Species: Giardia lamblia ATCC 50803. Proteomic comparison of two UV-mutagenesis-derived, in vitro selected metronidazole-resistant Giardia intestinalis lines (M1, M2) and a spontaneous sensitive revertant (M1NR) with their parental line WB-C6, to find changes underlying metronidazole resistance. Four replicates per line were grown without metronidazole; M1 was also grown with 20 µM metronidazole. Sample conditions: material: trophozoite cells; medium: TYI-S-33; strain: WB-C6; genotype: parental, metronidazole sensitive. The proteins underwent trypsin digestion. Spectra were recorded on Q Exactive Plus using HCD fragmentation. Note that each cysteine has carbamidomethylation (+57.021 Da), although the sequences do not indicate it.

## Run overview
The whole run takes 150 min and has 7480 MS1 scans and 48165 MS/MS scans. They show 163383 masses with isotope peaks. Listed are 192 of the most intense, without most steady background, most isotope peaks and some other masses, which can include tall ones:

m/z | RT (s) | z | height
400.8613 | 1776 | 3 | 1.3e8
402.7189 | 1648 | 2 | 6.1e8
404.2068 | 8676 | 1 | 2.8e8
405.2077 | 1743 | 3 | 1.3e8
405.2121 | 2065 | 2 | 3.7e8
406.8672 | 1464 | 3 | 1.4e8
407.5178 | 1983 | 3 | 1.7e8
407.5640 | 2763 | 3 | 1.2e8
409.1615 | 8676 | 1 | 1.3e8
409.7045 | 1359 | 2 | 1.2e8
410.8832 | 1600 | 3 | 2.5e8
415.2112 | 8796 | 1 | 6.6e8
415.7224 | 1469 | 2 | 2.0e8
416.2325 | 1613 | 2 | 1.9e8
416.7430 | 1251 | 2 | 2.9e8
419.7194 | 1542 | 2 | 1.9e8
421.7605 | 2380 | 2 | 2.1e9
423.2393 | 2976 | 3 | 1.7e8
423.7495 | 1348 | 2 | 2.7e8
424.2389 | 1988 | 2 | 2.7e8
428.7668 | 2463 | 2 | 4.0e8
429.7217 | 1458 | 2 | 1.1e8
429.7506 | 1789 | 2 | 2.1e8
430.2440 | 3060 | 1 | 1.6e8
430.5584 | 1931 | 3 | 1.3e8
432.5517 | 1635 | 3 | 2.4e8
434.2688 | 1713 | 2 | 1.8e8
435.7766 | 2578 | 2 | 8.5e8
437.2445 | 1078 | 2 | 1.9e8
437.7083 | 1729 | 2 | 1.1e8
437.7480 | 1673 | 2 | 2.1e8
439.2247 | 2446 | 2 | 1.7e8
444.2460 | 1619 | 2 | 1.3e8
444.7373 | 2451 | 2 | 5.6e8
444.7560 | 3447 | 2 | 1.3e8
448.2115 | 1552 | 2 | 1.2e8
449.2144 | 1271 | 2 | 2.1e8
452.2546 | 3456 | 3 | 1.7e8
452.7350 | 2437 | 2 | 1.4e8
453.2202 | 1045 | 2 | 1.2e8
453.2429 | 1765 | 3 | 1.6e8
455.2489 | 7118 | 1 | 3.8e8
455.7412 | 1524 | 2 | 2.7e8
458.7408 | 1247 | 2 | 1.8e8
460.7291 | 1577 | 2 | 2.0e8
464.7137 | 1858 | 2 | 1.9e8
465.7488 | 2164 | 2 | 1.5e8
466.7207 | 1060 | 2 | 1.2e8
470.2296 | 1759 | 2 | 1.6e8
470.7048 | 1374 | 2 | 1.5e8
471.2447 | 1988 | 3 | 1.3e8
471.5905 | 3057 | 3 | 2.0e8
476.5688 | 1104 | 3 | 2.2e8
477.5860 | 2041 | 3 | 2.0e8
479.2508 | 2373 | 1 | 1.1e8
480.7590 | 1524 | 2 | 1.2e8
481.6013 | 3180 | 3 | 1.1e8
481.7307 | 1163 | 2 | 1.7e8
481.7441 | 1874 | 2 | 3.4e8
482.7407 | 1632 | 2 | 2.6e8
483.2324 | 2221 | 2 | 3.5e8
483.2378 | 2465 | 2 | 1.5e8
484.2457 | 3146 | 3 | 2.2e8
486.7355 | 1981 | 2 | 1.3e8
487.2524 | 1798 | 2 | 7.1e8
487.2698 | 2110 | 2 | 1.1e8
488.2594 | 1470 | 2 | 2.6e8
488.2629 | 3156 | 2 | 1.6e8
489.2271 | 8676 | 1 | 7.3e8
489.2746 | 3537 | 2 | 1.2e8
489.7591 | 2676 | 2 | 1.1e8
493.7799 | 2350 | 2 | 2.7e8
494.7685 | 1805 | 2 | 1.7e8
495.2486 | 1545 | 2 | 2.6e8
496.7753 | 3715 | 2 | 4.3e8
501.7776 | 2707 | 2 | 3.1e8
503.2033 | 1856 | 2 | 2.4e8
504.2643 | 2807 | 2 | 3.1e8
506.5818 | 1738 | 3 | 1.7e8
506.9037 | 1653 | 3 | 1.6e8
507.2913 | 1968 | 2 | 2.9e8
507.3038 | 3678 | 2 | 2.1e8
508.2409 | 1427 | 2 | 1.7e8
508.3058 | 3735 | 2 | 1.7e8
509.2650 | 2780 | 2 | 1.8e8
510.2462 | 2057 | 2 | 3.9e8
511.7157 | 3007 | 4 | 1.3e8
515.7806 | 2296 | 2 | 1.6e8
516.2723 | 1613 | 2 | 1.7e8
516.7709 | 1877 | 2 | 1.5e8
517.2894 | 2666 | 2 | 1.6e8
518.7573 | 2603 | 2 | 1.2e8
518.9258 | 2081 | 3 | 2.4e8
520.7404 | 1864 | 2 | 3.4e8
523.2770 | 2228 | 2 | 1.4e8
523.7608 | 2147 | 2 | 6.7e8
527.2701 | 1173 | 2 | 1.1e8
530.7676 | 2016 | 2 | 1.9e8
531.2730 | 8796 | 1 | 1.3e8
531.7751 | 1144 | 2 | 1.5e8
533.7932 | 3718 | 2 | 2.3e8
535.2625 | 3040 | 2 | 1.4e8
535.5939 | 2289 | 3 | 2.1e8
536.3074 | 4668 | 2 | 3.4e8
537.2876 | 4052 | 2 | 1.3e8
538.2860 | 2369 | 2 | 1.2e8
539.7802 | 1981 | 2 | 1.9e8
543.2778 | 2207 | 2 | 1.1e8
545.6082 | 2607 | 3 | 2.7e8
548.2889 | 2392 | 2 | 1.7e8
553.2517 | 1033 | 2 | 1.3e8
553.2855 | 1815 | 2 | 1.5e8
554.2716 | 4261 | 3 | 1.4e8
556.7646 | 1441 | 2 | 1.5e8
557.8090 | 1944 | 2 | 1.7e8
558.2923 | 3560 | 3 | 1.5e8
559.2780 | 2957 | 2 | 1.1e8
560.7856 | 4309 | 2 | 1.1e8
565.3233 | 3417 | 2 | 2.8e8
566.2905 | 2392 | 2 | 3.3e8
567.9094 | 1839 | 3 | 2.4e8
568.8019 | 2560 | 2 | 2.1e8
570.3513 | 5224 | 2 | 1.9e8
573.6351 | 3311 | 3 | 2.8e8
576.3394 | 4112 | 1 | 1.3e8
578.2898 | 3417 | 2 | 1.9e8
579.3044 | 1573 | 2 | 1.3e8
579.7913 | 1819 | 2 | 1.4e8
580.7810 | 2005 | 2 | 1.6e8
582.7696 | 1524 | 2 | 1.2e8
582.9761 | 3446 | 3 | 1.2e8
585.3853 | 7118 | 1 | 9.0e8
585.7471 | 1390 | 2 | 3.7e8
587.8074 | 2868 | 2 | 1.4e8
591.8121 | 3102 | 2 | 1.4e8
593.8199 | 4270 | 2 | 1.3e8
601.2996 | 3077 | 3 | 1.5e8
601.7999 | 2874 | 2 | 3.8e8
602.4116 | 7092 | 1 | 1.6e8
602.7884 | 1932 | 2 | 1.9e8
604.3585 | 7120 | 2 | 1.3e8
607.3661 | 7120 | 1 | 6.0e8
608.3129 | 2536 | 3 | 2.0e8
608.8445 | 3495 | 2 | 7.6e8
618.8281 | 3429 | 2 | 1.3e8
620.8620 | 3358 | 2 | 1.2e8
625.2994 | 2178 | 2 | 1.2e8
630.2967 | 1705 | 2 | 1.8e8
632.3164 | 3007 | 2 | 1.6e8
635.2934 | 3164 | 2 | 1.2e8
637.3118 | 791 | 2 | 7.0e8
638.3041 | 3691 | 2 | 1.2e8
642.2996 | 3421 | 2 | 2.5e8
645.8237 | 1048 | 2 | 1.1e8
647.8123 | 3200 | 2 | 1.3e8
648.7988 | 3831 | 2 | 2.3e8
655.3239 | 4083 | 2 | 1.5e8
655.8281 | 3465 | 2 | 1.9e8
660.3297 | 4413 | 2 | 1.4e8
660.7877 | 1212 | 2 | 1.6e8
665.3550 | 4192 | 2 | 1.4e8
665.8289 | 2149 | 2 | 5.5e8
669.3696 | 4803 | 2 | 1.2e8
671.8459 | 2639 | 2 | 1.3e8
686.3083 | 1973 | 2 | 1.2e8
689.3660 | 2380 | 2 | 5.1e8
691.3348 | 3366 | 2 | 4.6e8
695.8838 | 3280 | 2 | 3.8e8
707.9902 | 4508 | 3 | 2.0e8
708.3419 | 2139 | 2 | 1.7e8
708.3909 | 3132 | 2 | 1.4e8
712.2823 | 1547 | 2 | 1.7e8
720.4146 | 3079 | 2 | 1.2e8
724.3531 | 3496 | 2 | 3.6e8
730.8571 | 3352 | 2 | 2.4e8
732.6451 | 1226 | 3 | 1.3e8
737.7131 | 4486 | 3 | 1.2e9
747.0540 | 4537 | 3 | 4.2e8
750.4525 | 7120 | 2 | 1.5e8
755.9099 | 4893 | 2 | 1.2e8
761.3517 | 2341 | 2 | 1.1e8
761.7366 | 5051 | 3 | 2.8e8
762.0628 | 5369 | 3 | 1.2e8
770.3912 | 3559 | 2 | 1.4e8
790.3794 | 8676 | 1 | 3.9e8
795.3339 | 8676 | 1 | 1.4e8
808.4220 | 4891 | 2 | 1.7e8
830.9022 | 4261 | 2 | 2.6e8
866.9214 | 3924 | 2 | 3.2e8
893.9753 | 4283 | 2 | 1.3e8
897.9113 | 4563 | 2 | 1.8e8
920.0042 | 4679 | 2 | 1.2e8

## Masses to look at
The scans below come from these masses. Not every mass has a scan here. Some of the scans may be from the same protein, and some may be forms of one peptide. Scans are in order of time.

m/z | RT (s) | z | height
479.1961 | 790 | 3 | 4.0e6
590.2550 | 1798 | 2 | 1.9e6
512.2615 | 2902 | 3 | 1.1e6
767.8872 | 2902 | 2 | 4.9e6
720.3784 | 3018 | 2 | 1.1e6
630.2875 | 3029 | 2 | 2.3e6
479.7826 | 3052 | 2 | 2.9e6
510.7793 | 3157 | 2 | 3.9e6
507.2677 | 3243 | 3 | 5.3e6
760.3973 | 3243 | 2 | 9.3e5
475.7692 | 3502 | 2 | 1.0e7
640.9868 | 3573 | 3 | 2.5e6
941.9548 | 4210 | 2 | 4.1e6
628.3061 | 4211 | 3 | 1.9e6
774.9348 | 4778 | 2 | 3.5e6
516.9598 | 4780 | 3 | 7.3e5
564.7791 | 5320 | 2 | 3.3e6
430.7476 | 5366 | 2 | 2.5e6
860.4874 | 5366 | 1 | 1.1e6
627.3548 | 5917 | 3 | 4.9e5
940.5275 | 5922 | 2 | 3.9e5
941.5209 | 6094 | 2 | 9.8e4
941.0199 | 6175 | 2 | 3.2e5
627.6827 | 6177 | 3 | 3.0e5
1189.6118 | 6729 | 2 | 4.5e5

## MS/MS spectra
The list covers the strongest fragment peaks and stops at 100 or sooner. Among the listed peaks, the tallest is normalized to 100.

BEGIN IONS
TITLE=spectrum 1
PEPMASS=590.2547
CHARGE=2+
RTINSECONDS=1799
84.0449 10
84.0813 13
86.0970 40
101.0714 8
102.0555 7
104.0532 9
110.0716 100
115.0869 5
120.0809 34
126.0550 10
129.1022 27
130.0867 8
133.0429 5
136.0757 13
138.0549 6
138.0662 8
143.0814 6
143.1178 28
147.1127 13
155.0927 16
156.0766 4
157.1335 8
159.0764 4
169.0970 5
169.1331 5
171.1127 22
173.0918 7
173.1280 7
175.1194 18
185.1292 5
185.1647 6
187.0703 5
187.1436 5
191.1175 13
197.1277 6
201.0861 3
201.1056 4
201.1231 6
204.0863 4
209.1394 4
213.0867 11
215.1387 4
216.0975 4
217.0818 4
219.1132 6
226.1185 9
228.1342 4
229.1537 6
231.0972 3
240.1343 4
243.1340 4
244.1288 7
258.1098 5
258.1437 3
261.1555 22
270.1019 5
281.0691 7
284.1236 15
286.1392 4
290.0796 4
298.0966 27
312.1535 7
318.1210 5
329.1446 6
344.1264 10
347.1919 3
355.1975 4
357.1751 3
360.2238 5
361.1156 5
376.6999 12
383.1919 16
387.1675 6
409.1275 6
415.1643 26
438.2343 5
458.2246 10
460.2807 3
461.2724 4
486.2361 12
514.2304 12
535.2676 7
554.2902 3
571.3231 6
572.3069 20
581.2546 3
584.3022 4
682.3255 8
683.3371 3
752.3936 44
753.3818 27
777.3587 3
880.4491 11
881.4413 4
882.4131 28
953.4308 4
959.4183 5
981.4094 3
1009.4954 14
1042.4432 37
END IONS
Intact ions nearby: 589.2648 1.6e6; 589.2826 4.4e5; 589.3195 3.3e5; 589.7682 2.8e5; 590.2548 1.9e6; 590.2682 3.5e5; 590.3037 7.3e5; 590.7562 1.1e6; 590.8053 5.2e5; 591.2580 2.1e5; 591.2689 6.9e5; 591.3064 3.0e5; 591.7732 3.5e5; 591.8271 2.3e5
Annotation: E-H2O immonium at 84.0449 | E immonium at 102.0555 | M immonium at 104.0532 | H immonium at 110.0716 | F immonium at 120.0809 | C(cam) immonium at 133.0429 | y1+ at 175.1194 | a2+ at 270.1019 | b2+ at 298.0966 | int CEA at 361.1156 | b3-H2O+ at 409.1275 | y5+ at 535.2676 | precursor-H2O++ at 581.2546 | y6+ at 682.3255 | y7+ at 753.3818 | y8+ at 882.4131 | y9+ at 1042.4432
Proposed sequence: HCEAFASMAR
How sure: very high, 99%
Protein: Uncharacterized protein (GL50803_009183, A8BEW2)

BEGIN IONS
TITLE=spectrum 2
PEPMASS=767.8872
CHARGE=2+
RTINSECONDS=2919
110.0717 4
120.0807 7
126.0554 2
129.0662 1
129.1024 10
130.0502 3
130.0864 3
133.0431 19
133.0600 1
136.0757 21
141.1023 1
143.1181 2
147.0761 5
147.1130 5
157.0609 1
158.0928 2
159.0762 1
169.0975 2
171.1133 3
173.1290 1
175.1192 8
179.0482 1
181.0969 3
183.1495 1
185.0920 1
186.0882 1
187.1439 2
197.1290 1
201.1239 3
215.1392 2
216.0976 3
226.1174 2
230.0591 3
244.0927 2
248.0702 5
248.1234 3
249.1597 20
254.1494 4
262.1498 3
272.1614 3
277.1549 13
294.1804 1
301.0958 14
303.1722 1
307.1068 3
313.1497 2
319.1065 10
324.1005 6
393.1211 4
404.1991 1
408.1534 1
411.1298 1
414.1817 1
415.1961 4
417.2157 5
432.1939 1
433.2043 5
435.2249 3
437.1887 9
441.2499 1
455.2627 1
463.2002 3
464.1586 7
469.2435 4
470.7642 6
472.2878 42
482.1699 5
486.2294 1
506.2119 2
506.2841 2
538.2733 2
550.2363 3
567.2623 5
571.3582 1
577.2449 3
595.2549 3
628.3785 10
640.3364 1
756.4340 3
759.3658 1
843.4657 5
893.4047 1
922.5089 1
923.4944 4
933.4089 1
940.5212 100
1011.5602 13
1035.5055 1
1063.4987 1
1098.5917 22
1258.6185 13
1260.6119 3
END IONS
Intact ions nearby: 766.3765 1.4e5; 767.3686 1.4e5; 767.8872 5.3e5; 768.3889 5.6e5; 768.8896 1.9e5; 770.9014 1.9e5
Annotation: C(cam) immonium at 133.0431 | Y immonium at 136.0757 | int AP-CO at 141.1023 | y1-NH3+ at 158.0928 | int SA at 159.0762 | int AP at 169.0975 | int LS-CO at 173.1290 | y1+ at 175.1192 | int PS at 185.0920 | int QG at 186.0882 | int VP at 197.1290 | int LS at 201.1239 | int SQ at 216.0976 | int CS-H2O at 230.0591 | int CS at 248.0702 | a2+ at 249.1597 | int GVP at 254.1494 | y2+ at 262.1498 | b2+ at 277.1549 | int CSA-H2O at 301.0958 | int PSQ at 313.1497 | int CSA at 319.1065 | int YC at 324.1005 | b3+ at 437.1887 | y4-NH3+ at 455.2627 | int PSQGV at 469.2435 | y9++ at 470.7642 | y4+ at 472.2878 | int YCSA at 482.1699 | b4-H2O+ at 506.2119 | y10++ at 506.2841 | a5+ at 567.2623 | y5+ at 571.3582 | b5-H2O+ at 577.2449 | b5+ at 595.2549 | y6+ at 628.3785 | y7+ at 756.4340 | y8+ at 843.4657 | y9-H2O+ at 922.5089 | y9-NH3+ at 923.4944 | y9+ at 940.5212 | y10+ at 1011.5602 | y11+ at 1098.5917 | y12+ at 1258.6185
Proposed sequence: IYCSAPSQGVPLSR
How sure: very high, 99%
Protein: Uncharacterized protein (GL50803_009183, A8BEW2)

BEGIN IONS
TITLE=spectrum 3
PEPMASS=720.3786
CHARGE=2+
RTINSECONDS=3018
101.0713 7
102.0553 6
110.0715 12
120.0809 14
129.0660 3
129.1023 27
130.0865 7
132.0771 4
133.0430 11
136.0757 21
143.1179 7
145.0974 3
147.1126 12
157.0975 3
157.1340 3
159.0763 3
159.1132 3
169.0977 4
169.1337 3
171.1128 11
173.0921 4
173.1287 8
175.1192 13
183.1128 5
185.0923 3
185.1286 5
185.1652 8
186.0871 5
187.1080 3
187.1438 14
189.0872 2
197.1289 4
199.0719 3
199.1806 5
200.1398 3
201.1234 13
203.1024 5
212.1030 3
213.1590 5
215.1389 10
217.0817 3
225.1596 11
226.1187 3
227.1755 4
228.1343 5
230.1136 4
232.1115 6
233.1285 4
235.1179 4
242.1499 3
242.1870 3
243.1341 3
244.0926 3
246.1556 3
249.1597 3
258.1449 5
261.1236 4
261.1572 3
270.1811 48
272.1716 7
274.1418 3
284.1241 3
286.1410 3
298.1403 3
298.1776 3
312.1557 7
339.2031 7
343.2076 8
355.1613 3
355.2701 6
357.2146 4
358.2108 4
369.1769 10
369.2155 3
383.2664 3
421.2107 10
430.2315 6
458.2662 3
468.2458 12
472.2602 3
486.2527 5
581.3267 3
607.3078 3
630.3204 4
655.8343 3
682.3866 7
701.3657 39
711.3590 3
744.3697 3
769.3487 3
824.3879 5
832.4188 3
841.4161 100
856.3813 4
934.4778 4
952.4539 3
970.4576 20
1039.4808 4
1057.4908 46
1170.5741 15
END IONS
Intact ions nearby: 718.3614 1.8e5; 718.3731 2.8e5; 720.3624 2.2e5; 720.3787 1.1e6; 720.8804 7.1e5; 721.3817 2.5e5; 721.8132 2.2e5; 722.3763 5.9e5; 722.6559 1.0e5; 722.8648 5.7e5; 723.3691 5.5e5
Annotation: E immonium at 102.0553 | int GV-CO at 129.1023 | a2+ at 143.1179 | int GV at 157.0975 | int GT at 159.0763 | int AP at 169.0977 | b2+ at 171.1128 | int LS-CO at 173.1287 | y1+ at 175.1192 | int LS-H2O at 183.1128 | int VL-CO at 185.1652 | int SE-CO at 189.0872 | int SE-H2O at 199.0719 | int LS at 201.1234 | int PN at 212.1030 | int VL at 213.1590 | int SE at 217.0817 | a3+ at 242.1870 | b3+ at 270.1811 | y2+ at 272.1716 | int EAP at 298.1403 | y3+ at 343.2076 | a4+ at 355.2701 | int GVLS at 357.2146 | b4+ at 383.2664 | y8++ at 421.2107 | b6-H2O+ at 581.3267 | y6+ at 630.3204 | y7+ at 744.3697 | y8-NH3+ at 824.3879 | y8+ at 841.4161 | y9-H2O+ at 952.4539 | y9+ at 970.4576 | y10-H2O+ at 1039.4808 | y10+ at 1057.4908 | y11+ at 1170.5741
Proposed sequence: LGVLSEPNGTEAPR
How sure: very high, 99%
Protein: Uncharacterized protein (GL50803_009183, A8BEW2)

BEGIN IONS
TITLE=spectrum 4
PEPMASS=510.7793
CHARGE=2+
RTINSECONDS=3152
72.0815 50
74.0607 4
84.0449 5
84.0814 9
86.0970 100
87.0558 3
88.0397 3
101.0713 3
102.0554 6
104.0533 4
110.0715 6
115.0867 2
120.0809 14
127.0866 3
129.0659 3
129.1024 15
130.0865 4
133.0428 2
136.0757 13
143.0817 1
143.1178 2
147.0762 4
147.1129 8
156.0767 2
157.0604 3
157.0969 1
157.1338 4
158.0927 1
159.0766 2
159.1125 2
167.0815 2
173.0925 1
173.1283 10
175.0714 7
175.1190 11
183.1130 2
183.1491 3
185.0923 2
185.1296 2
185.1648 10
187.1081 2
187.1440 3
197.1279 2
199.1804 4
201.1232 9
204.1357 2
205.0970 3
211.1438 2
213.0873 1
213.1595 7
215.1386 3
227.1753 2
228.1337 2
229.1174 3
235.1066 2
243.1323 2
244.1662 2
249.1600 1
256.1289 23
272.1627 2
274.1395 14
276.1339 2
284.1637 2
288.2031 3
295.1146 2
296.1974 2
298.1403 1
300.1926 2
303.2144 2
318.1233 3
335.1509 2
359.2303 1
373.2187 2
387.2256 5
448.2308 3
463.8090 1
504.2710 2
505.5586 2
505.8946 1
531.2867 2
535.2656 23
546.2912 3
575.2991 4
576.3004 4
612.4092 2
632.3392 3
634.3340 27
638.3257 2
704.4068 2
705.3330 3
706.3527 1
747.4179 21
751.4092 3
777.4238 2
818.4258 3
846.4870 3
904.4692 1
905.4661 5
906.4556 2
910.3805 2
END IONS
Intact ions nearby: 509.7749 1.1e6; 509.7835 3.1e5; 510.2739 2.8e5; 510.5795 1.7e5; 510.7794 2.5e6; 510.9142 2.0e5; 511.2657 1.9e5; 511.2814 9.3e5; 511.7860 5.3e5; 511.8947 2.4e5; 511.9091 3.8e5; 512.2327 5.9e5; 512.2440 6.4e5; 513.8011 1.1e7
Annotation: V immonium at 72.0815 | L/I immonium at 86.0970 | C(cam) immonium at 133.0428 | a2+ at 147.0762 | b2-H2O+ at 157.0604 | y1-NH3+ at 158.0927 | int SV-CO at 159.1125 | int SL-CO at 173.1283 | b2+ at 175.0714 | y1+ at 175.1190 | int SL-H2O at 183.1130 | int VL-CO at 185.1648 | int SV at 187.1081 | int SL at 201.1232 | int VL at 213.1595 | b3-H2O+ at 256.1289 | b3+ at 274.1395 | int SVL at 300.1926 | y2-NH3+ at 318.1233 | y2+ at 335.1509 | a4+ at 359.2303 | b4+ at 387.2256 | y3+ at 448.2308 | y4+ at 535.2656 | y5+ at 634.3340 | y6+ at 747.4179 | y7+ at 846.4870
Proposed sequence: SSVLVSLCR
How sure: very high, 99%
Protein: Uncharacterized protein (GL50803_009183, A8BEW2)

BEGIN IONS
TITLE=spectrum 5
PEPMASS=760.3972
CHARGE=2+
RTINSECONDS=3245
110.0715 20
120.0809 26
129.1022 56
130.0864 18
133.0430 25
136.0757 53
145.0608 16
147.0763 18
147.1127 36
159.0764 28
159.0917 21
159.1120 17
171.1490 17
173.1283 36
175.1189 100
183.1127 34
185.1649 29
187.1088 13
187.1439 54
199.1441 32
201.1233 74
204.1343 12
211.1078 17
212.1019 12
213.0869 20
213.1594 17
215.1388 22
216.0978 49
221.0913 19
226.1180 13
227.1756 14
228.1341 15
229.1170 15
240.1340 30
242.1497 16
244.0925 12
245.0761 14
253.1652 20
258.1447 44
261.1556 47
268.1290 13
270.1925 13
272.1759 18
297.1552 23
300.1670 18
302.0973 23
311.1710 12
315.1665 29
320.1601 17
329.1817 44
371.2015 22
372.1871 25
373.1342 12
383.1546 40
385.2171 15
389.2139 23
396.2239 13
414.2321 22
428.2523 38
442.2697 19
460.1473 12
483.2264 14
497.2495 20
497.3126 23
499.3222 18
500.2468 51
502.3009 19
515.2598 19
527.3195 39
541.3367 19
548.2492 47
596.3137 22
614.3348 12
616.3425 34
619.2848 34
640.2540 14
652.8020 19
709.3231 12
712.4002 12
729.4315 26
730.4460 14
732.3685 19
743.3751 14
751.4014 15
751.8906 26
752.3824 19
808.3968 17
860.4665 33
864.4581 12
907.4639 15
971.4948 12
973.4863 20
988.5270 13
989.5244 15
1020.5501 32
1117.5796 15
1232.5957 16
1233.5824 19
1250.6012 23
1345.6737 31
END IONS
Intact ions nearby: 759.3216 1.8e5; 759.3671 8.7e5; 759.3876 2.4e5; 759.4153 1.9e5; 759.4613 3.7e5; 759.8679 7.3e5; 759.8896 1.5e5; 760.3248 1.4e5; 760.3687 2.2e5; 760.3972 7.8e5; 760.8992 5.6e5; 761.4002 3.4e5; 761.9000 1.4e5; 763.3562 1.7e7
Annotation: Y immonium at 136.0757 | y1+ at 175.1189 | b2-NH3+ at 253.1652 | b2+ at 270.1925 | b3+ at 385.2171 | b4+ at 500.2468 | y6+ at 709.3231 | b6+ at 712.4002 | precursor-NH3++ at 751.8906 | y7+ at 808.3968 | y8+ at 907.4639 | y9+ at 1020.5501 | y11-H2O+ at 1232.5957 | y11-NH3+ at 1233.5824 | y11+ at 1250.6012 | b12+ at 1345.6737
Proposed sequence: LRDDLVVYAANDR
How sure: very high, 99%
Protein: Uncharacterized protein (GL50803_009183, A8BEW2)

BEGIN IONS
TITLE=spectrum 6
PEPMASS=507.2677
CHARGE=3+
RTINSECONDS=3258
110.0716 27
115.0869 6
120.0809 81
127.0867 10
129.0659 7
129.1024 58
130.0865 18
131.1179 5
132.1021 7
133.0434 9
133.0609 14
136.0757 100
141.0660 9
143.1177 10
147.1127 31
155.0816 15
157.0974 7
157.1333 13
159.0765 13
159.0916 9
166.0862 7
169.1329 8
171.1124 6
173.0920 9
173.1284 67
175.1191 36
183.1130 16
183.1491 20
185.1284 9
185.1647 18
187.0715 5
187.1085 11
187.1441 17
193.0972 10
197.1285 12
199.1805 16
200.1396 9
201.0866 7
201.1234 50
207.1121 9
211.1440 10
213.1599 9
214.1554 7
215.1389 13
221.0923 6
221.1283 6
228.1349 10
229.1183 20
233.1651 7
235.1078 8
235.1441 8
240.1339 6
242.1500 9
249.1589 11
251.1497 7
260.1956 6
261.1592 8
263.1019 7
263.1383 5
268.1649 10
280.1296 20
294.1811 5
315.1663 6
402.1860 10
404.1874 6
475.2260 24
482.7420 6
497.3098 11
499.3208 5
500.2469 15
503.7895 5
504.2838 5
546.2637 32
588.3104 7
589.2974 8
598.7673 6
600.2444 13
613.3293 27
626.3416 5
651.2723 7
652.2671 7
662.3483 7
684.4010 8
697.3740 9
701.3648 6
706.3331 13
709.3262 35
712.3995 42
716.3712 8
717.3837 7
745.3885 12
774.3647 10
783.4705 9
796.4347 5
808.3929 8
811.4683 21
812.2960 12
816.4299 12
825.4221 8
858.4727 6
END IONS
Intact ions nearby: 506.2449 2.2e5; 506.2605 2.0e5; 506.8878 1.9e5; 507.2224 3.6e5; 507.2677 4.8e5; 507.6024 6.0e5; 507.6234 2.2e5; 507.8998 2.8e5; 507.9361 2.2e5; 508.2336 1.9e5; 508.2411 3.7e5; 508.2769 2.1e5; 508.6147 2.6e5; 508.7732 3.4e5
The same neutral mass as scan 5, in a different charge state and at about the same time. Shared peaks include scan 5's b4+, b6+, y1+, y6+ and y7+.
Annotation: b2-NH3++ at 127.0867 | Y immonium at 136.0757 | y1+ at 175.1191 | y3+ at 404.1874 | y4+ at 475.2260 | b4+ at 500.2469 | y5+ at 546.2637 | b5+ at 613.3293 | a6+ at 684.4010 | y6+ at 709.3262 | b6+ at 712.3995 | a7+ at 783.4705 | y7+ at 808.3929 | b7+ at 811.4683
Proposed sequence: LRDDLVVYAANDR
How sure: very high, 99%
Protein: Uncharacterized protein (GL50803_009183, A8BEW2)

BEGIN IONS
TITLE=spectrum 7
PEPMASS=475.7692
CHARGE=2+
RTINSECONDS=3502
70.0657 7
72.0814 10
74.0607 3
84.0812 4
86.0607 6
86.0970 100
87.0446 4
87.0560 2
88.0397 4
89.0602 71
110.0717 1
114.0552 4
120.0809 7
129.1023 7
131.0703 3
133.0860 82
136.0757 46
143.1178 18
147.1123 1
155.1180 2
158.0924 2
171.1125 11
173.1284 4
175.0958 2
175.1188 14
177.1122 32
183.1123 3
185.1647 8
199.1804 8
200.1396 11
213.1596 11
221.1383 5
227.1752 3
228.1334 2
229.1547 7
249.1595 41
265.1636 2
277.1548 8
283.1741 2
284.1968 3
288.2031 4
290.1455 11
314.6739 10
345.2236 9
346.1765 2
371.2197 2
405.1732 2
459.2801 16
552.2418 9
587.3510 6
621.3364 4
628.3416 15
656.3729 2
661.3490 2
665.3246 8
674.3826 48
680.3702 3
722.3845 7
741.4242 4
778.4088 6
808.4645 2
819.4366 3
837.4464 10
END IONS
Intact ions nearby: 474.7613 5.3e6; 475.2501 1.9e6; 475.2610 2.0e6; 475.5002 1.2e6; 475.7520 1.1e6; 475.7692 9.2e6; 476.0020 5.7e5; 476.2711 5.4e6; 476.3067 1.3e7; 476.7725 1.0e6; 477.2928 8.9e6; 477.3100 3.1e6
Annotation: L/I immonium at 86.0970 | Y immonium at 136.0757 | y1-NH3+ at 158.0924 | y1+ at 175.1188 | a2+ at 249.1595 | b2+ at 277.1548 | y2+ at 288.2031 | y3+ at 345.2236 | b3-H2O+ at 346.1765 | y5+ at 587.3510 | y6-H2O+ at 656.3729 | y6+ at 674.3826 | y7-H2O+ at 819.4366 | y7+ at 837.4464
Proposed sequence: LYSLEGIR
How sure: very high, 99%
Protein: Uncharacterized protein (GL50803_009183, A8BEW2)

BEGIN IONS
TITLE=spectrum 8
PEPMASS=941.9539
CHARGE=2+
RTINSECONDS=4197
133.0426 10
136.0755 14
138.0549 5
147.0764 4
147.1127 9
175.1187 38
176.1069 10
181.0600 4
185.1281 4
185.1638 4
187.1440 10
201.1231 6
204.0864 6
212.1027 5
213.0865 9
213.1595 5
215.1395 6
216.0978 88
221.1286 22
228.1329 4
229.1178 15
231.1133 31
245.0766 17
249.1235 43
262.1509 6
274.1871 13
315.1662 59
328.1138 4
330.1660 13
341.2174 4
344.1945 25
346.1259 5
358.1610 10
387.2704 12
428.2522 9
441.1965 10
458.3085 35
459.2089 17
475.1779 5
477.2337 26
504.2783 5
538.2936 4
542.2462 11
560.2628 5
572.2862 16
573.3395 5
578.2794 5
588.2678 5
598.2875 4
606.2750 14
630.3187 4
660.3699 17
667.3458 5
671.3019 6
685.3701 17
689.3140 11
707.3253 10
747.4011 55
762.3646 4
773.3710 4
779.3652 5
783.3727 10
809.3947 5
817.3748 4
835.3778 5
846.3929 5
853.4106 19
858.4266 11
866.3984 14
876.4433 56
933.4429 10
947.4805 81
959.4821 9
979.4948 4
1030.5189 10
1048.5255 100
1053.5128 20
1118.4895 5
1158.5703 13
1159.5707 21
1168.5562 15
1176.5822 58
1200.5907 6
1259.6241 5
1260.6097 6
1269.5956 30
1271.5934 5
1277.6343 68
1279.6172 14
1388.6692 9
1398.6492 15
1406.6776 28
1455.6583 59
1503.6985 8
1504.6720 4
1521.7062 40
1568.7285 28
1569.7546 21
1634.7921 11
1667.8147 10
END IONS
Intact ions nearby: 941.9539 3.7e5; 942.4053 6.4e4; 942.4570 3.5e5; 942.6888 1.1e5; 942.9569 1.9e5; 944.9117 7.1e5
Annotation: y1+ at 175.1187 | int AL at 185.1281 | int LV-CO at 185.1638 | int TL-CO at 187.1440 | int LD-CO at 201.1231 | int LV at 213.1595 | int TL at 215.1395 | a2+ at 221.1286 | int LD at 229.1178 | b2-H2O+ at 231.1133 | int DE at 245.0766 | b2+ at 249.1235 | y2+ at 274.1871 | int DET-H2O at 328.1138 | int TLD at 330.1660 | b3-H2O+ at 344.1945 | int DET at 346.1259 | int LDE at 358.1610 | y3+ at 387.2704 | y4+ at 458.3085 | int TLDE at 459.2089 | b4+ at 477.2337 | y5+ at 573.3395 | a5+ at 578.2794 | b5-H2O+ at 588.2678 | b5+ at 606.2750 | y12-H2O++ at 630.3187 | y6+ at 660.3699 | b6-H2O+ at 689.3140 | b6+ at 707.3253 | y7+ at 747.4011 | y15-NH3++ at 809.3947 | b7-H2O+ at 817.3748 | b7+ at 835.3778 | y8-H2O+ at 858.4266 | y8+ at 876.4433 | precursor-NH3++ at 933.4429 | y9+ at 947.4805 | y10-H2O+ at 1030.5189 | y10+ at 1048.5255 | b10-H2O+ at 1118.4895 | y11-H2O+ at 1158.5703 | y11-NH3+ at 1159.5707 | y11+ at 1176.5822 | y12-H2O+ at 1259.6241 | y12-NH3+ at 1260.6097 | y12+ at 1277.6343 | y13-H2O+ at 1388.6692 | y13+ at 1406.6776 | y14-H2O+ at 1503.6985 | y14-NH3+ at 1504.6720 | y14+ at 1521.7062 | y15+ at 1634.7921
Proposed sequence: FTLDETQTAESSDALVR
How sure: very high, 99%
Protein: Uncharacterized protein (GL50803_009183, A8BEW2)

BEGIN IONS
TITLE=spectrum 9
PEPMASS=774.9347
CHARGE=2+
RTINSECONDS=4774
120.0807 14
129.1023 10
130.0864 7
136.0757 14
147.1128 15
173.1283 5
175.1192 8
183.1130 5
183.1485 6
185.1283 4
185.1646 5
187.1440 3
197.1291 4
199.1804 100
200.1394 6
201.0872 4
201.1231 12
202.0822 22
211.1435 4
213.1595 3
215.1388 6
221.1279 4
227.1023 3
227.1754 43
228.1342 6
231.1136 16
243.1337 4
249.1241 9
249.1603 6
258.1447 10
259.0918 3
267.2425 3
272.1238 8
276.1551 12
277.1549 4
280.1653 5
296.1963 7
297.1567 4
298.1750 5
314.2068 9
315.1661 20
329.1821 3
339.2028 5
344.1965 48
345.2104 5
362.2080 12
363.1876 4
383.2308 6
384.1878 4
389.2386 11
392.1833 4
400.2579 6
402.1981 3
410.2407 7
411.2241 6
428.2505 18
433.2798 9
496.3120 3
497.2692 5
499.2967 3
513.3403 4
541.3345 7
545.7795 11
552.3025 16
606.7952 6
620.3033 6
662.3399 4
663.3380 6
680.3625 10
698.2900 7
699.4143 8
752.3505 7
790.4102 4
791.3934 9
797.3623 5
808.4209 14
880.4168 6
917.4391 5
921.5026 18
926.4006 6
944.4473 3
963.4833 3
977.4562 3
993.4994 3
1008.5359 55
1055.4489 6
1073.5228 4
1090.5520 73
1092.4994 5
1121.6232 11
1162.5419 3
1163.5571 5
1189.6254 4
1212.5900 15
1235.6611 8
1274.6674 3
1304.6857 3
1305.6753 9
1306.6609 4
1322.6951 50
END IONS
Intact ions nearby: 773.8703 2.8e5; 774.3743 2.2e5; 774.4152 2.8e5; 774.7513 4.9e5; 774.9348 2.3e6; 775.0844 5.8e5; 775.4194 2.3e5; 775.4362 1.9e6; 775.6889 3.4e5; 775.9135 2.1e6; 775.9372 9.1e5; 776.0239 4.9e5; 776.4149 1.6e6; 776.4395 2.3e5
Annotation: y1-H2O+ at 129.1023 | y1-NH3+ at 130.0864 | Y immonium at 136.0757 | y1+ at 147.1128 | int IS-CO at 173.1283 | int IS-H2O at 183.1130 | a2+ at 199.1804 | int NL-CO at 200.1394 | int IS at 201.1231 | int SN at 202.0822 | int IE-CO at 215.1388 | b2+ at 227.1754 | int NL at 228.1342 | int IE at 243.1337 | int YI-CO at 249.1603 | y2-H2O+ at 258.1447 | y2+ at 276.1551 | int YI at 277.1549 | b3-H2O+ at 296.1963 | int ISN-H2O at 297.1567 | b3+ at 314.2068 | int ISN at 315.1661 | int SLQ at 329.1821 | y3+ at 389.2386 | a4+ at 400.2579 | int SNLS at 402.1981 | b4-H2O+ at 410.2407 | b4-NH3+ at 411.2241 | b4+ at 428.2505 | a5+ at 513.3403 | b5+ at 541.3345 | y4+ at 552.3025 | y5-NH3+ at 663.3380 | y5+ at 680.3625 | y6-H2O+ at 790.4102 | y6-NH3+ at 791.3934 | y6+ at 808.4209 | y7+ at 921.5026 | y8+ at 1008.5359 | y9+ at 1121.6232 | y10+ at 1235.6611 | y11-H2O+ at 1304.6857 | y11-NH3+ at 1305.6753 | y11+ at 1322.6951
Proposed sequence: IISNLSLQQYIEK
How sure: very high, 99%
Protein: Uncharacterized protein (GL50803_009183, A8BEW2)
Apparently also in the isolation window: EAALANWEDAISEK, 2+, precursor 773.87. Ions: b2+ at 201.0872 | b3+ at 272.1238 | y3+ at 363.1876 | y6+ at 662.3399 | y8+ at 977.4562 | y10+ at 1162.5419

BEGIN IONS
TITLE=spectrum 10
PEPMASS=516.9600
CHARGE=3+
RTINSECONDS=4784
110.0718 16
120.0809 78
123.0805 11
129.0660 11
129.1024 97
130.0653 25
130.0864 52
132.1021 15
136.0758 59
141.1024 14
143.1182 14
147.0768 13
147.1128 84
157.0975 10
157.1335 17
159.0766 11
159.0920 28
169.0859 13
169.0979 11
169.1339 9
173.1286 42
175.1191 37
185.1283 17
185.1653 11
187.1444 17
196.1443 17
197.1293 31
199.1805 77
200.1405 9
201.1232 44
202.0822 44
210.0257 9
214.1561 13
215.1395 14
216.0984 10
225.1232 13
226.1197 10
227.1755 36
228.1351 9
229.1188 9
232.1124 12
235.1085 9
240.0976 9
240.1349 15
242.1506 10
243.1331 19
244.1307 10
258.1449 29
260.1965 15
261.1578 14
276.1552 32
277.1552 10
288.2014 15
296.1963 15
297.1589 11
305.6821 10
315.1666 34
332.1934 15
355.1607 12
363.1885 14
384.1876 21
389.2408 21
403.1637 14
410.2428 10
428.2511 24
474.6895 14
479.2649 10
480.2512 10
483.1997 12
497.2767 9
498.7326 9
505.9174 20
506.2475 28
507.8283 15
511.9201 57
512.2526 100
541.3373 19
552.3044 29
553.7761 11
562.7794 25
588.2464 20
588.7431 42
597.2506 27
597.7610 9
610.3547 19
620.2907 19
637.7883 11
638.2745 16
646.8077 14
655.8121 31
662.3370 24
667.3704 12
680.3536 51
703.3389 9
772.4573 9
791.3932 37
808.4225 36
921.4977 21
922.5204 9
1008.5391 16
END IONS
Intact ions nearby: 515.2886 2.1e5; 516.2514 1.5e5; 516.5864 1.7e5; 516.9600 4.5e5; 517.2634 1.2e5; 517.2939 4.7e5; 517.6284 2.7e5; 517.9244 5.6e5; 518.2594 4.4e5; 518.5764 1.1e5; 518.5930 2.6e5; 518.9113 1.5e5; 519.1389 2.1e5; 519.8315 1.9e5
Same neutral mass as scan 9, at another charge and at about the same time. Recurring here: that scan's b5+, y1+, y2+, y3+, y4+, y6+, y7+ and y8+.
Annotation: y1-H2O+ at 129.1024 | y1-NH3+ at 130.0864 | Y immonium at 136.0758 | y1+ at 147.1128 | a2+ at 199.1805 | b2+ at 227.1755 | y2-H2O+ at 258.1449 | y2+ at 276.1552 | b3-H2O+ at 296.1963 | int ISN-H2O at 297.1589 | int ISN at 315.1666 | y3+ at 389.2408 | b4-H2O+ at 410.2428 | b4+ at 428.2511 | y12+++ at 479.2649 | b5+ at 541.3373 | y4+ at 552.3044 | b6-H2O+ at 610.3547 | y6-NH3+ at 791.3932 | y6+ at 808.4225 | y7+ at 921.4977 | y8+ at 1008.5391
Proposed sequence: IISNLSLQQYIEK
How sure: very high, 99%
Protein: Uncharacterized protein (GL50803_009183, A8BEW2)

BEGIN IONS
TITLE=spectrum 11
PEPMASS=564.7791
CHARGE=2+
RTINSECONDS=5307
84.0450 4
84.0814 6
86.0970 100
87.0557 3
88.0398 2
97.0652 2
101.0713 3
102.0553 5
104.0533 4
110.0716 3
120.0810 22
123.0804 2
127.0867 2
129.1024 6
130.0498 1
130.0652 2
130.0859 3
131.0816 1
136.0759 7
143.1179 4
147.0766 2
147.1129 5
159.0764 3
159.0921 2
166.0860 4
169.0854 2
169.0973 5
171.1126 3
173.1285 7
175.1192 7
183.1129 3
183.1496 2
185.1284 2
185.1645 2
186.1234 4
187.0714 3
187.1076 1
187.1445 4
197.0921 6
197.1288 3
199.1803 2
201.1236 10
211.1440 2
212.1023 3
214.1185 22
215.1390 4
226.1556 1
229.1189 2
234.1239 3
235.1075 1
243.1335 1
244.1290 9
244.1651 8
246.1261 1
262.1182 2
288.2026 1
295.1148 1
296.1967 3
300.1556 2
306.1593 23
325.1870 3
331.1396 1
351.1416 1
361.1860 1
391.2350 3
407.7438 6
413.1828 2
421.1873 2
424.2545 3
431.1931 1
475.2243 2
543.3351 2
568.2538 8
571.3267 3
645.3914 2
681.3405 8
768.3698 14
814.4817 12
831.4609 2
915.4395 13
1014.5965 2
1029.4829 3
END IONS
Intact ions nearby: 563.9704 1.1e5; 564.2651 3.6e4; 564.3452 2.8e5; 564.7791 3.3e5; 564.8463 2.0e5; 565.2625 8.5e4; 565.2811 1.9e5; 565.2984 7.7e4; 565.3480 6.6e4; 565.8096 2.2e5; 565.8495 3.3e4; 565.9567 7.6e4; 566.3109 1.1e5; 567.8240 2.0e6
Annotation: L/I immonium at 86.0970 | N immonium at 87.0557 | D immonium at 88.0398 | M immonium at 104.0533 | F immonium at 120.0810 | int SI-CO at 173.1285 | y1+ at 175.1192 | int SI-H2O at 183.1129 | a2+ at 186.1234 | b2-NH3+ at 197.0921 | int SI at 201.1236 | b2+ at 214.1185 | int NF-CO at 234.1239 | int FS at 235.1075 | int NF at 262.1182 | y2+ at 306.1593 | b3+ at 361.1860 | y3+ at 421.1873 | b4-NH3+ at 431.1931 | y4+ at 568.2538 | y5+ at 681.3405 | y6+ at 768.3698 | y7+ at 915.4395 | y8+ at 1029.4829
Proposed sequence: VNFSIFDMR
How sure: very high, 99%
Protein: Uncharacterized protein (GL50803_009183, A8BEW2)

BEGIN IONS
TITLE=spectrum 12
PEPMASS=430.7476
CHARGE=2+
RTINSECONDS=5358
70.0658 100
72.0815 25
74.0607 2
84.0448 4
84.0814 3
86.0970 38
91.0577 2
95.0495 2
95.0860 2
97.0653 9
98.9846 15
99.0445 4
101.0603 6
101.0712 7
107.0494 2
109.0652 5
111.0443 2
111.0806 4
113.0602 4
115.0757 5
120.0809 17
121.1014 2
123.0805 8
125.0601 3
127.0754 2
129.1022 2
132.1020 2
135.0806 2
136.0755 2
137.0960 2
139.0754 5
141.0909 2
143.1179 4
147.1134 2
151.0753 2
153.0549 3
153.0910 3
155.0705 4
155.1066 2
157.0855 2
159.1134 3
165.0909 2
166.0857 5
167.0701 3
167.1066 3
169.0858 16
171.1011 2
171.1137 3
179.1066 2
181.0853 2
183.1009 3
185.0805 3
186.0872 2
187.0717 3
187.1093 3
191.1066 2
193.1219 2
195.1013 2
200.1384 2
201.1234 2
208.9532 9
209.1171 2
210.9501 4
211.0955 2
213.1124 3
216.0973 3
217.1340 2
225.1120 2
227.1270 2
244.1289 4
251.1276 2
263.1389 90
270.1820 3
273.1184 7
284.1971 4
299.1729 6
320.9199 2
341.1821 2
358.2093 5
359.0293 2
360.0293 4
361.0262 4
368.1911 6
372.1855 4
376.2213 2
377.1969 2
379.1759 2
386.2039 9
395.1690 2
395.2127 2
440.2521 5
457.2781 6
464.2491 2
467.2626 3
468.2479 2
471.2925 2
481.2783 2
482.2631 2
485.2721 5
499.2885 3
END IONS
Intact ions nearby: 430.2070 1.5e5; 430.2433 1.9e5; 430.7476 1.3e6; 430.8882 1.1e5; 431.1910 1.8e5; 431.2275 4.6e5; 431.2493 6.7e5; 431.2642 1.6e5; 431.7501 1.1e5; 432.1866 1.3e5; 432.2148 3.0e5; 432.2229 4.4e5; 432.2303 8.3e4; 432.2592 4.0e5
Annotation: P immonium at 70.0658 | V immonium at 72.0815 | Q-NH3 immonium at 84.0448 | L/I immonium at 86.0970 | Q immonium at 101.0712 | F immonium at 120.0809 | int GL-CO at 143.1179 | a2+ at 159.1134 | y1+ at 166.0857 | int GL at 171.1137 | int QG at 186.0872 | b2+ at 187.1093 | int SQ at 216.0973 | y2+ at 263.1389 | int SQG at 273.1184 | int GLI at 284.1971 | int QGL at 299.1729 | y3-H2O+ at 358.2093 | b4+ at 372.1855 | y3+ at 376.2213 | int SQGL at 386.2039 | a5+ at 457.2781 | b5-H2O+ at 467.2626 | b5-NH3+ at 468.2479 | y4-H2O+ at 471.2925 | b5+ at 485.2721
Proposed sequence: VSQGLIPF
How sure: high, 95%
Protein: Uncharacterized protein (GL50803_009183, A8BEW2)

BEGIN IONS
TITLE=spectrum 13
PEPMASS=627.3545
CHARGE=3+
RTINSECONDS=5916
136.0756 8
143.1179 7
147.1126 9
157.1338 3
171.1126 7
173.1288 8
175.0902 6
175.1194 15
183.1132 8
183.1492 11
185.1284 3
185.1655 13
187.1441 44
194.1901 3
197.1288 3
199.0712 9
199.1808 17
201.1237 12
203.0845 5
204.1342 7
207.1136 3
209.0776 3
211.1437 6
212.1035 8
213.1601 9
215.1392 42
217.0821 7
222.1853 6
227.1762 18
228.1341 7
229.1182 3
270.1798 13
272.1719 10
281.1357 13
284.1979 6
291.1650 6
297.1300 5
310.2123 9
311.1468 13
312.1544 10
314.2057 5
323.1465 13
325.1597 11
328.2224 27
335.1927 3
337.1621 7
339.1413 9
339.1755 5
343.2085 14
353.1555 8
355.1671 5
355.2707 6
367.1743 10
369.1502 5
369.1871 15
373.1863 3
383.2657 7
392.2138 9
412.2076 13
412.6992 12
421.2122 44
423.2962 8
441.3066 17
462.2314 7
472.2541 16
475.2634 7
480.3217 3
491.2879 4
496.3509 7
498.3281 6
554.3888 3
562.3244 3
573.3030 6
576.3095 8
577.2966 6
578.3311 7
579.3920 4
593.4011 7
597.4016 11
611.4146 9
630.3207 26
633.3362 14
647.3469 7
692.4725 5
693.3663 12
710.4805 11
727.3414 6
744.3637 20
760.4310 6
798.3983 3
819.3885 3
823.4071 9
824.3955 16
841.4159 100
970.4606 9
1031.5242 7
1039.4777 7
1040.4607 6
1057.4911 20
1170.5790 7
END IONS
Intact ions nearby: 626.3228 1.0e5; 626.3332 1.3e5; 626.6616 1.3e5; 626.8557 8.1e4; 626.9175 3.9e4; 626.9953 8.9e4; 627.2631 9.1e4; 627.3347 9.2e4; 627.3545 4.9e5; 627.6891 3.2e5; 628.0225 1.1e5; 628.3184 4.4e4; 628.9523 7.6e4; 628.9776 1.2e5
Relative to scan 3, the neutral mass is about 440.30 Da heavier. The peaks in common include that scan's y3+, y6+, y7+, y8+, y8++, y9+, y10+ and y11+. Moved by the same mass: that scan's b2+ to 611.4146 (b6+ here), b3+ to 710.4805 (b7+ here).
Annotation: int LG-CO at 143.1179 | int LG at 171.1126 | int LS-CO at 173.1288 | y1+ at 175.1194 | int LS-H2O at 183.1132 | int VL-CO at 185.1655 | a2+ at 187.1441 | b2-H2O+ at 197.1288 | int SE-H2O at 199.0712 | int LL-CO at 199.1808 | int LS at 201.1237 | int PN at 212.1035 | int VL at 213.1601 | b2+ at 215.1392 | int SE at 217.0821 | int LL at 227.1762 | int LGV at 270.1798 | y2+ at 272.1719 | int LLG at 284.1979 | b3-H2O+ at 310.2123 | b3+ at 328.2224 | y3+ at 343.2085 | int LLGV at 383.2657 | y8-H2O++ at 412.2076 | y8-NH3++ at 412.6992 | y8++ at 421.2122 | b4-H2O+ at 423.2962 | b4+ at 441.3066 | y4+ at 472.2541 | b5+ at 554.3888 | y5+ at 573.3030 | b6-H2O+ at 593.4011 | b6+ at 611.4146 | y6+ at 630.3207 | b7-H2O+ at 692.4725 | b7+ at 710.4805 | y7-NH3+ at 727.3414 | y7+ at 744.3637 | y8-H2O+ at 823.4071 | y8-NH3+ at 824.3955 | y8+ at 841.4159 | y9+ at 970.4606 | y10-H2O+ at 1039.4777 | y10-NH3+ at 1040.4607 | y10+ at 1057.4911 | y11+ at 1170.5790
Proposed sequence: TLLLLGVLSEPNGTEAPR
How sure: very high, 99%
Protein: Uncharacterized protein (GL50803_009183, A8BEW2)

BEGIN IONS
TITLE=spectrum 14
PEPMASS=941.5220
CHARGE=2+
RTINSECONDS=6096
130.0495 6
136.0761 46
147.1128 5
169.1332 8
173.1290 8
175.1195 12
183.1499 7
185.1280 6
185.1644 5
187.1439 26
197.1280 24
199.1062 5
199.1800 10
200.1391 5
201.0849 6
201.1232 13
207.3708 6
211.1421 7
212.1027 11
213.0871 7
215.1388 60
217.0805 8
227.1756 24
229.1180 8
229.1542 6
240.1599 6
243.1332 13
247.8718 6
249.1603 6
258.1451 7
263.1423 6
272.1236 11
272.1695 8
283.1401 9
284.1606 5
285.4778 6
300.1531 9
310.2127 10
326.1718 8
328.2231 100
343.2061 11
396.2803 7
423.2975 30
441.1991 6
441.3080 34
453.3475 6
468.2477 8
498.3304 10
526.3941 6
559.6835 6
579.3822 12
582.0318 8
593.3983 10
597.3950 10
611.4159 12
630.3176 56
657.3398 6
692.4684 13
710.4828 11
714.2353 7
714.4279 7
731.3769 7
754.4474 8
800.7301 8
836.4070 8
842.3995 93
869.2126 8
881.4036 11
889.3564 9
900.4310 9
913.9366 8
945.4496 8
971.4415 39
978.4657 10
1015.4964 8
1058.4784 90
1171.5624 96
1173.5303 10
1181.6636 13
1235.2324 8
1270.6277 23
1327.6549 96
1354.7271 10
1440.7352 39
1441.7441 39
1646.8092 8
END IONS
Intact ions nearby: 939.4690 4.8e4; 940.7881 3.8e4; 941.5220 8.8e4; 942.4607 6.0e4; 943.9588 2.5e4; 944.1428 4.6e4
Annotation: int LS-CO at 173.1290 | y1+ at 175.1195 | a2+ at 187.1439 | b2-H2O+ at 197.1280 | int LL-CO at 199.1800 | int LS at 201.1232 | int PN[Deamidated] at 213.0871 | b2+ at 215.1388 | int SE at 217.0805 | int LL at 227.1756 | y2+ at 272.1695 | b3-H2O+ at 310.2127 | b3+ at 328.2231 | y3+ at 343.2061 | b4-H2O+ at 423.2975 | b4+ at 441.3080 | int LLLL at 453.3475 | b6-H2O+ at 593.3983 | b6+ at 611.4159 | y6+ at 630.3176 | b7-H2O+ at 692.4684 | b7+ at 710.4828 | y8+ at 842.3995 | y9+ at 971.4415 | y10+ at 1058.4784 | y11+ at 1171.5624 | y12+ at 1270.6277 | y13+ at 1327.6549 | y14+ at 1440.7352 | y14+ isotope at 1441.7441
Proposed sequence: TLLLLGVLSEPN[Deamidated]GTEAPR via the M+1 peak
How sure: high, 90%
Protein: Uncharacterized protein (GL50803_009183, A8BEW2)

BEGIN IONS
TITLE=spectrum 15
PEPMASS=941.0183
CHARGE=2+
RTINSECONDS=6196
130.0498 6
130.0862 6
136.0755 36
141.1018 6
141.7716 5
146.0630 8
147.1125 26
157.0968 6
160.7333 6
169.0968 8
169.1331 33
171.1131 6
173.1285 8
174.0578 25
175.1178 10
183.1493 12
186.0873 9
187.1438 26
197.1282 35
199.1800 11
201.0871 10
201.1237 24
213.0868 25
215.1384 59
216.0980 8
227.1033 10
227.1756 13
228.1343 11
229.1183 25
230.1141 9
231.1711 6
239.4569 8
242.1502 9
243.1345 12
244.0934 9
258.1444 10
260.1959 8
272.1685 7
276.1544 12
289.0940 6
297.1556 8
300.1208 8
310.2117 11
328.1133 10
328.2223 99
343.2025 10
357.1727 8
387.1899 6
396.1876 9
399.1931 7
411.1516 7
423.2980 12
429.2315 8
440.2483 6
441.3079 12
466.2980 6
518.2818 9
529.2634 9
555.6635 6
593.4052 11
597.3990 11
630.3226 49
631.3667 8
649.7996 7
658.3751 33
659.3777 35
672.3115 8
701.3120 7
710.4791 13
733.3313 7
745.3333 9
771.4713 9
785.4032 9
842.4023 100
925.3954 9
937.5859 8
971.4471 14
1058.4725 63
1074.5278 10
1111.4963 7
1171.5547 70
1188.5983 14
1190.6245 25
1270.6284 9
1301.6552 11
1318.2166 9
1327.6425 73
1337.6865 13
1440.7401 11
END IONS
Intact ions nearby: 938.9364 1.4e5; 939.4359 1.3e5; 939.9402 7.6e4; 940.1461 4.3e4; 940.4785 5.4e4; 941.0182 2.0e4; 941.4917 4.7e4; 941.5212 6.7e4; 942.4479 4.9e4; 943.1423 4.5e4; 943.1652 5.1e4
Against scan 13, this peptide measures about 0.98 Da heavier. The peaks in common include that scan's b2+, b3+, b4+, b7+, y1+, y2+, y3+ and y6+. Shifted by that mass: that scan's y7+ to 745.3333, y8+ to 842.4023, y9+ to 971.4471, y10+ to 1058.4725, y11+ to 1171.5547.
Annotation: int AP-CO at 141.1018 | int GV at 157.0968 | int AP at 169.0968 | int LG at 171.1131 | int LS-CO at 173.1285 | y1+ at 175.1178 | a2+ at 187.1438 | b2-H2O+ at 197.1282 | int LL-CO at 199.1800 | int EA at 201.0871 | int LS at 201.1237 | int PN[Deamidated] at 213.0868 | b2+ at 215.1384 | int EP at 227.1033 | int LL at 227.1756 | y2+ at 272.1685 | b3-H2O+ at 310.2117 | b3+ at 328.2223 | y3+ at 343.2025 | b4-H2O+ at 423.2980 | int VLSE at 429.2315 | b4+ at 441.3079 | b6-H2O+ at 593.4052 | y6+ at 630.3226 | b7+ at 710.4791 | y7+ at 745.3333 | y8+ at 842.4023 | y9+ at 971.4471 | y10+ at 1058.4725 | y11+ at 1171.5547 | y12+ at 1270.6284 | y13+ at 1327.6425 | y14+ at 1440.7401
Proposed sequence: TLLLLGVLSEPN[Deamidated]GTEAPR
How sure: very high, 99%
Protein: Uncharacterized protein (GL50803_009183, A8BEW2)

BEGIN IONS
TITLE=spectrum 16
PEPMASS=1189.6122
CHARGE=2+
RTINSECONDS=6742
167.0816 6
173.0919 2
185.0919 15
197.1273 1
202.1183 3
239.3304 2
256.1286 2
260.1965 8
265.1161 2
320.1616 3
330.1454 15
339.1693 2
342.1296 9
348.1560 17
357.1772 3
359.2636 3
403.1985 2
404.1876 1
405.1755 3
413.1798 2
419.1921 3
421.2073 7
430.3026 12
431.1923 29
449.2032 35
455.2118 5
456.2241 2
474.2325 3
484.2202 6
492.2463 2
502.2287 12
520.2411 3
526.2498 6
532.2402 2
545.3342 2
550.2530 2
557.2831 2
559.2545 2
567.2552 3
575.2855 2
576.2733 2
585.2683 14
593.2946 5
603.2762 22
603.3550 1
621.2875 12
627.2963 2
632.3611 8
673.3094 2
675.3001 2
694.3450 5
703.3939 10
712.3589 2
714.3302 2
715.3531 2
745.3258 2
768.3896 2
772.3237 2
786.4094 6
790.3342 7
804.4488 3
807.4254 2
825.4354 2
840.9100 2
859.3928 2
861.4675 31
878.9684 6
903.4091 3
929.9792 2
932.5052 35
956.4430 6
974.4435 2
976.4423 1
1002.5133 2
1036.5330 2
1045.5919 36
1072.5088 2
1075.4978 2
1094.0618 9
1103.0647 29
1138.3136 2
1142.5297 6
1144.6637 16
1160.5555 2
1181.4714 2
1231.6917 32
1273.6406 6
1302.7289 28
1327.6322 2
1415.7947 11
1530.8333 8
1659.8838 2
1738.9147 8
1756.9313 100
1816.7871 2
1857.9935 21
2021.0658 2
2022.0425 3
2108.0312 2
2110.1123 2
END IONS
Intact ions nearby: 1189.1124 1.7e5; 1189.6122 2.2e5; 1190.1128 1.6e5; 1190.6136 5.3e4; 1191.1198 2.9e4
Annotation: int PS-H2O at 167.0816 | b2+ at 173.0919 | int PS at 185.0919 | int APS at 256.1286 | y2+ at 260.1965 | int YT at 265.1161 | int PSY-H2O at 330.1454 | b4-H2O+ at 339.1693 | int PED at 342.1296 | int PSY at 348.1560 | b4+ at 357.1772 | y3+ at 359.2636 | int APSY at 419.1921 | y4+ at 430.3026 | int PSYT at 449.2032 | int PEDL at 455.2118 | a5+ at 492.2463 | b5-H2O+ at 502.2287 | b5+ at 520.2411 | int PEDLA at 526.2498 | y5+ at 545.3342 | a6+ at 593.2946 | b6-H2O+ at 603.2762 | b6+ at 621.2875 | y6+ at 632.3611 | int PSYTPE at 675.3001 | y7+ at 703.3939 | y8+ at 804.4488 | y9+ at 861.4675 | y18++ at 878.9684 | y10+ at 932.5052 | y20-NH3++ at 1002.5133 | y11+ at 1045.5919 | b10+ at 1075.4978 | y22-H2O++ at 1094.0618 | y22++ at 1103.0647 | y12+ at 1144.6637 | y13+ at 1231.6917 | y14+ at 1302.7289 | y15+ at 1415.7947 | y16+ at 1530.8333 | y17+ at 1659.8838 | y18-H2O+ at 1738.9147 | y18+ at 1756.9313 | y19+ at 1857.9935 | y20+ at 2021.0658
Proposed sequence: TAPSYTPEDLASVIAGTASDAVIK via the M+1 peak
How sure: very high, 99%
Protein: Uncharacterized protein (GL50803_009183, A8BEW2)

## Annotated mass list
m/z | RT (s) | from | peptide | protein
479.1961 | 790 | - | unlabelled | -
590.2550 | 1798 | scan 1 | HCEAFASMAR | Uncharacterized protein (A8BEW2)
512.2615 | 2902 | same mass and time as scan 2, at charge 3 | IYCSAPSQGVPLSR | Uncharacterized protein (A8BEW2)
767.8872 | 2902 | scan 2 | IYCSAPSQGVPLSR | Uncharacterized protein (A8BEW2)
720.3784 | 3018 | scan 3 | LGVLSEPNGTEAPR | Uncharacterized protein (A8BEW2)
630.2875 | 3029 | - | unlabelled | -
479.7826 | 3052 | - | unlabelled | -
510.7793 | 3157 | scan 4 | SSVLVSLCR | Uncharacterized protein (A8BEW2)
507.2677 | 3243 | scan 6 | LRDDLVVYAANDR | Uncharacterized protein (A8BEW2)
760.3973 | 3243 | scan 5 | LRDDLVVYAANDR | Uncharacterized protein (A8BEW2)
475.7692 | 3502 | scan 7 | LYSLEGIR | Uncharacterized protein (A8BEW2)
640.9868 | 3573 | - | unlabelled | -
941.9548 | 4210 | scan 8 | FTLDETQTAESSDALVR | Uncharacterized protein (A8BEW2)
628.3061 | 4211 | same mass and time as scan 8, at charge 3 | FTLDETQTAESSDALVR | Uncharacterized protein (A8BEW2)
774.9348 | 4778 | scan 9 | IISNLSLQQYIEK | Uncharacterized protein (A8BEW2)
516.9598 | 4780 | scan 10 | IISNLSLQQYIEK | Uncharacterized protein (A8BEW2)
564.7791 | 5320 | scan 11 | VNFSIFDMR | Uncharacterized protein (A8BEW2)
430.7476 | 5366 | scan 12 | VSQGLIPF | Uncharacterized protein (A8BEW2)
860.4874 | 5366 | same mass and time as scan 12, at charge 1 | VSQGLIPF | Uncharacterized protein (A8BEW2)
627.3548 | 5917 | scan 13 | TLLLLGVLSEPNGTEAPR | Uncharacterized protein (A8BEW2)
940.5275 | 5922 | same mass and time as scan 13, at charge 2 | TLLLLGVLSEPNGTEAPR | Uncharacterized protein (A8BEW2)
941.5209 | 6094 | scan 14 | TLLLLGVLSEPN[Deamidated]GTEAPR via the M+1 peak | Uncharacterized protein (A8BEW2)
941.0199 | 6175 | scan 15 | TLLLLGVLSEPN[Deamidated]GTEAPR | Uncharacterized protein (A8BEW2)
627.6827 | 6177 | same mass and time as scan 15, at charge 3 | TLLLLGVLSEPN[Deamidated]GTEAPR | Uncharacterized protein (A8BEW2)
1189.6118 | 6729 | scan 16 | TAPSYTPEDLASVIAGTASDAVIK via the M+1 peak | Uncharacterized protein (A8BEW2)

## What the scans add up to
- Scans 1, 2, 3, 4, 5, 6, 7, 8, 9, 10, 11, 12, 13, 14, 15 and 16: 12 peptides of Uncharacterized protein (GL50803_009183, A8BEW2). These scans cover residues 8-31, 159-175, 186-207, 272-311, 382-389, 507-519 and 532-550 of its 1904 residues.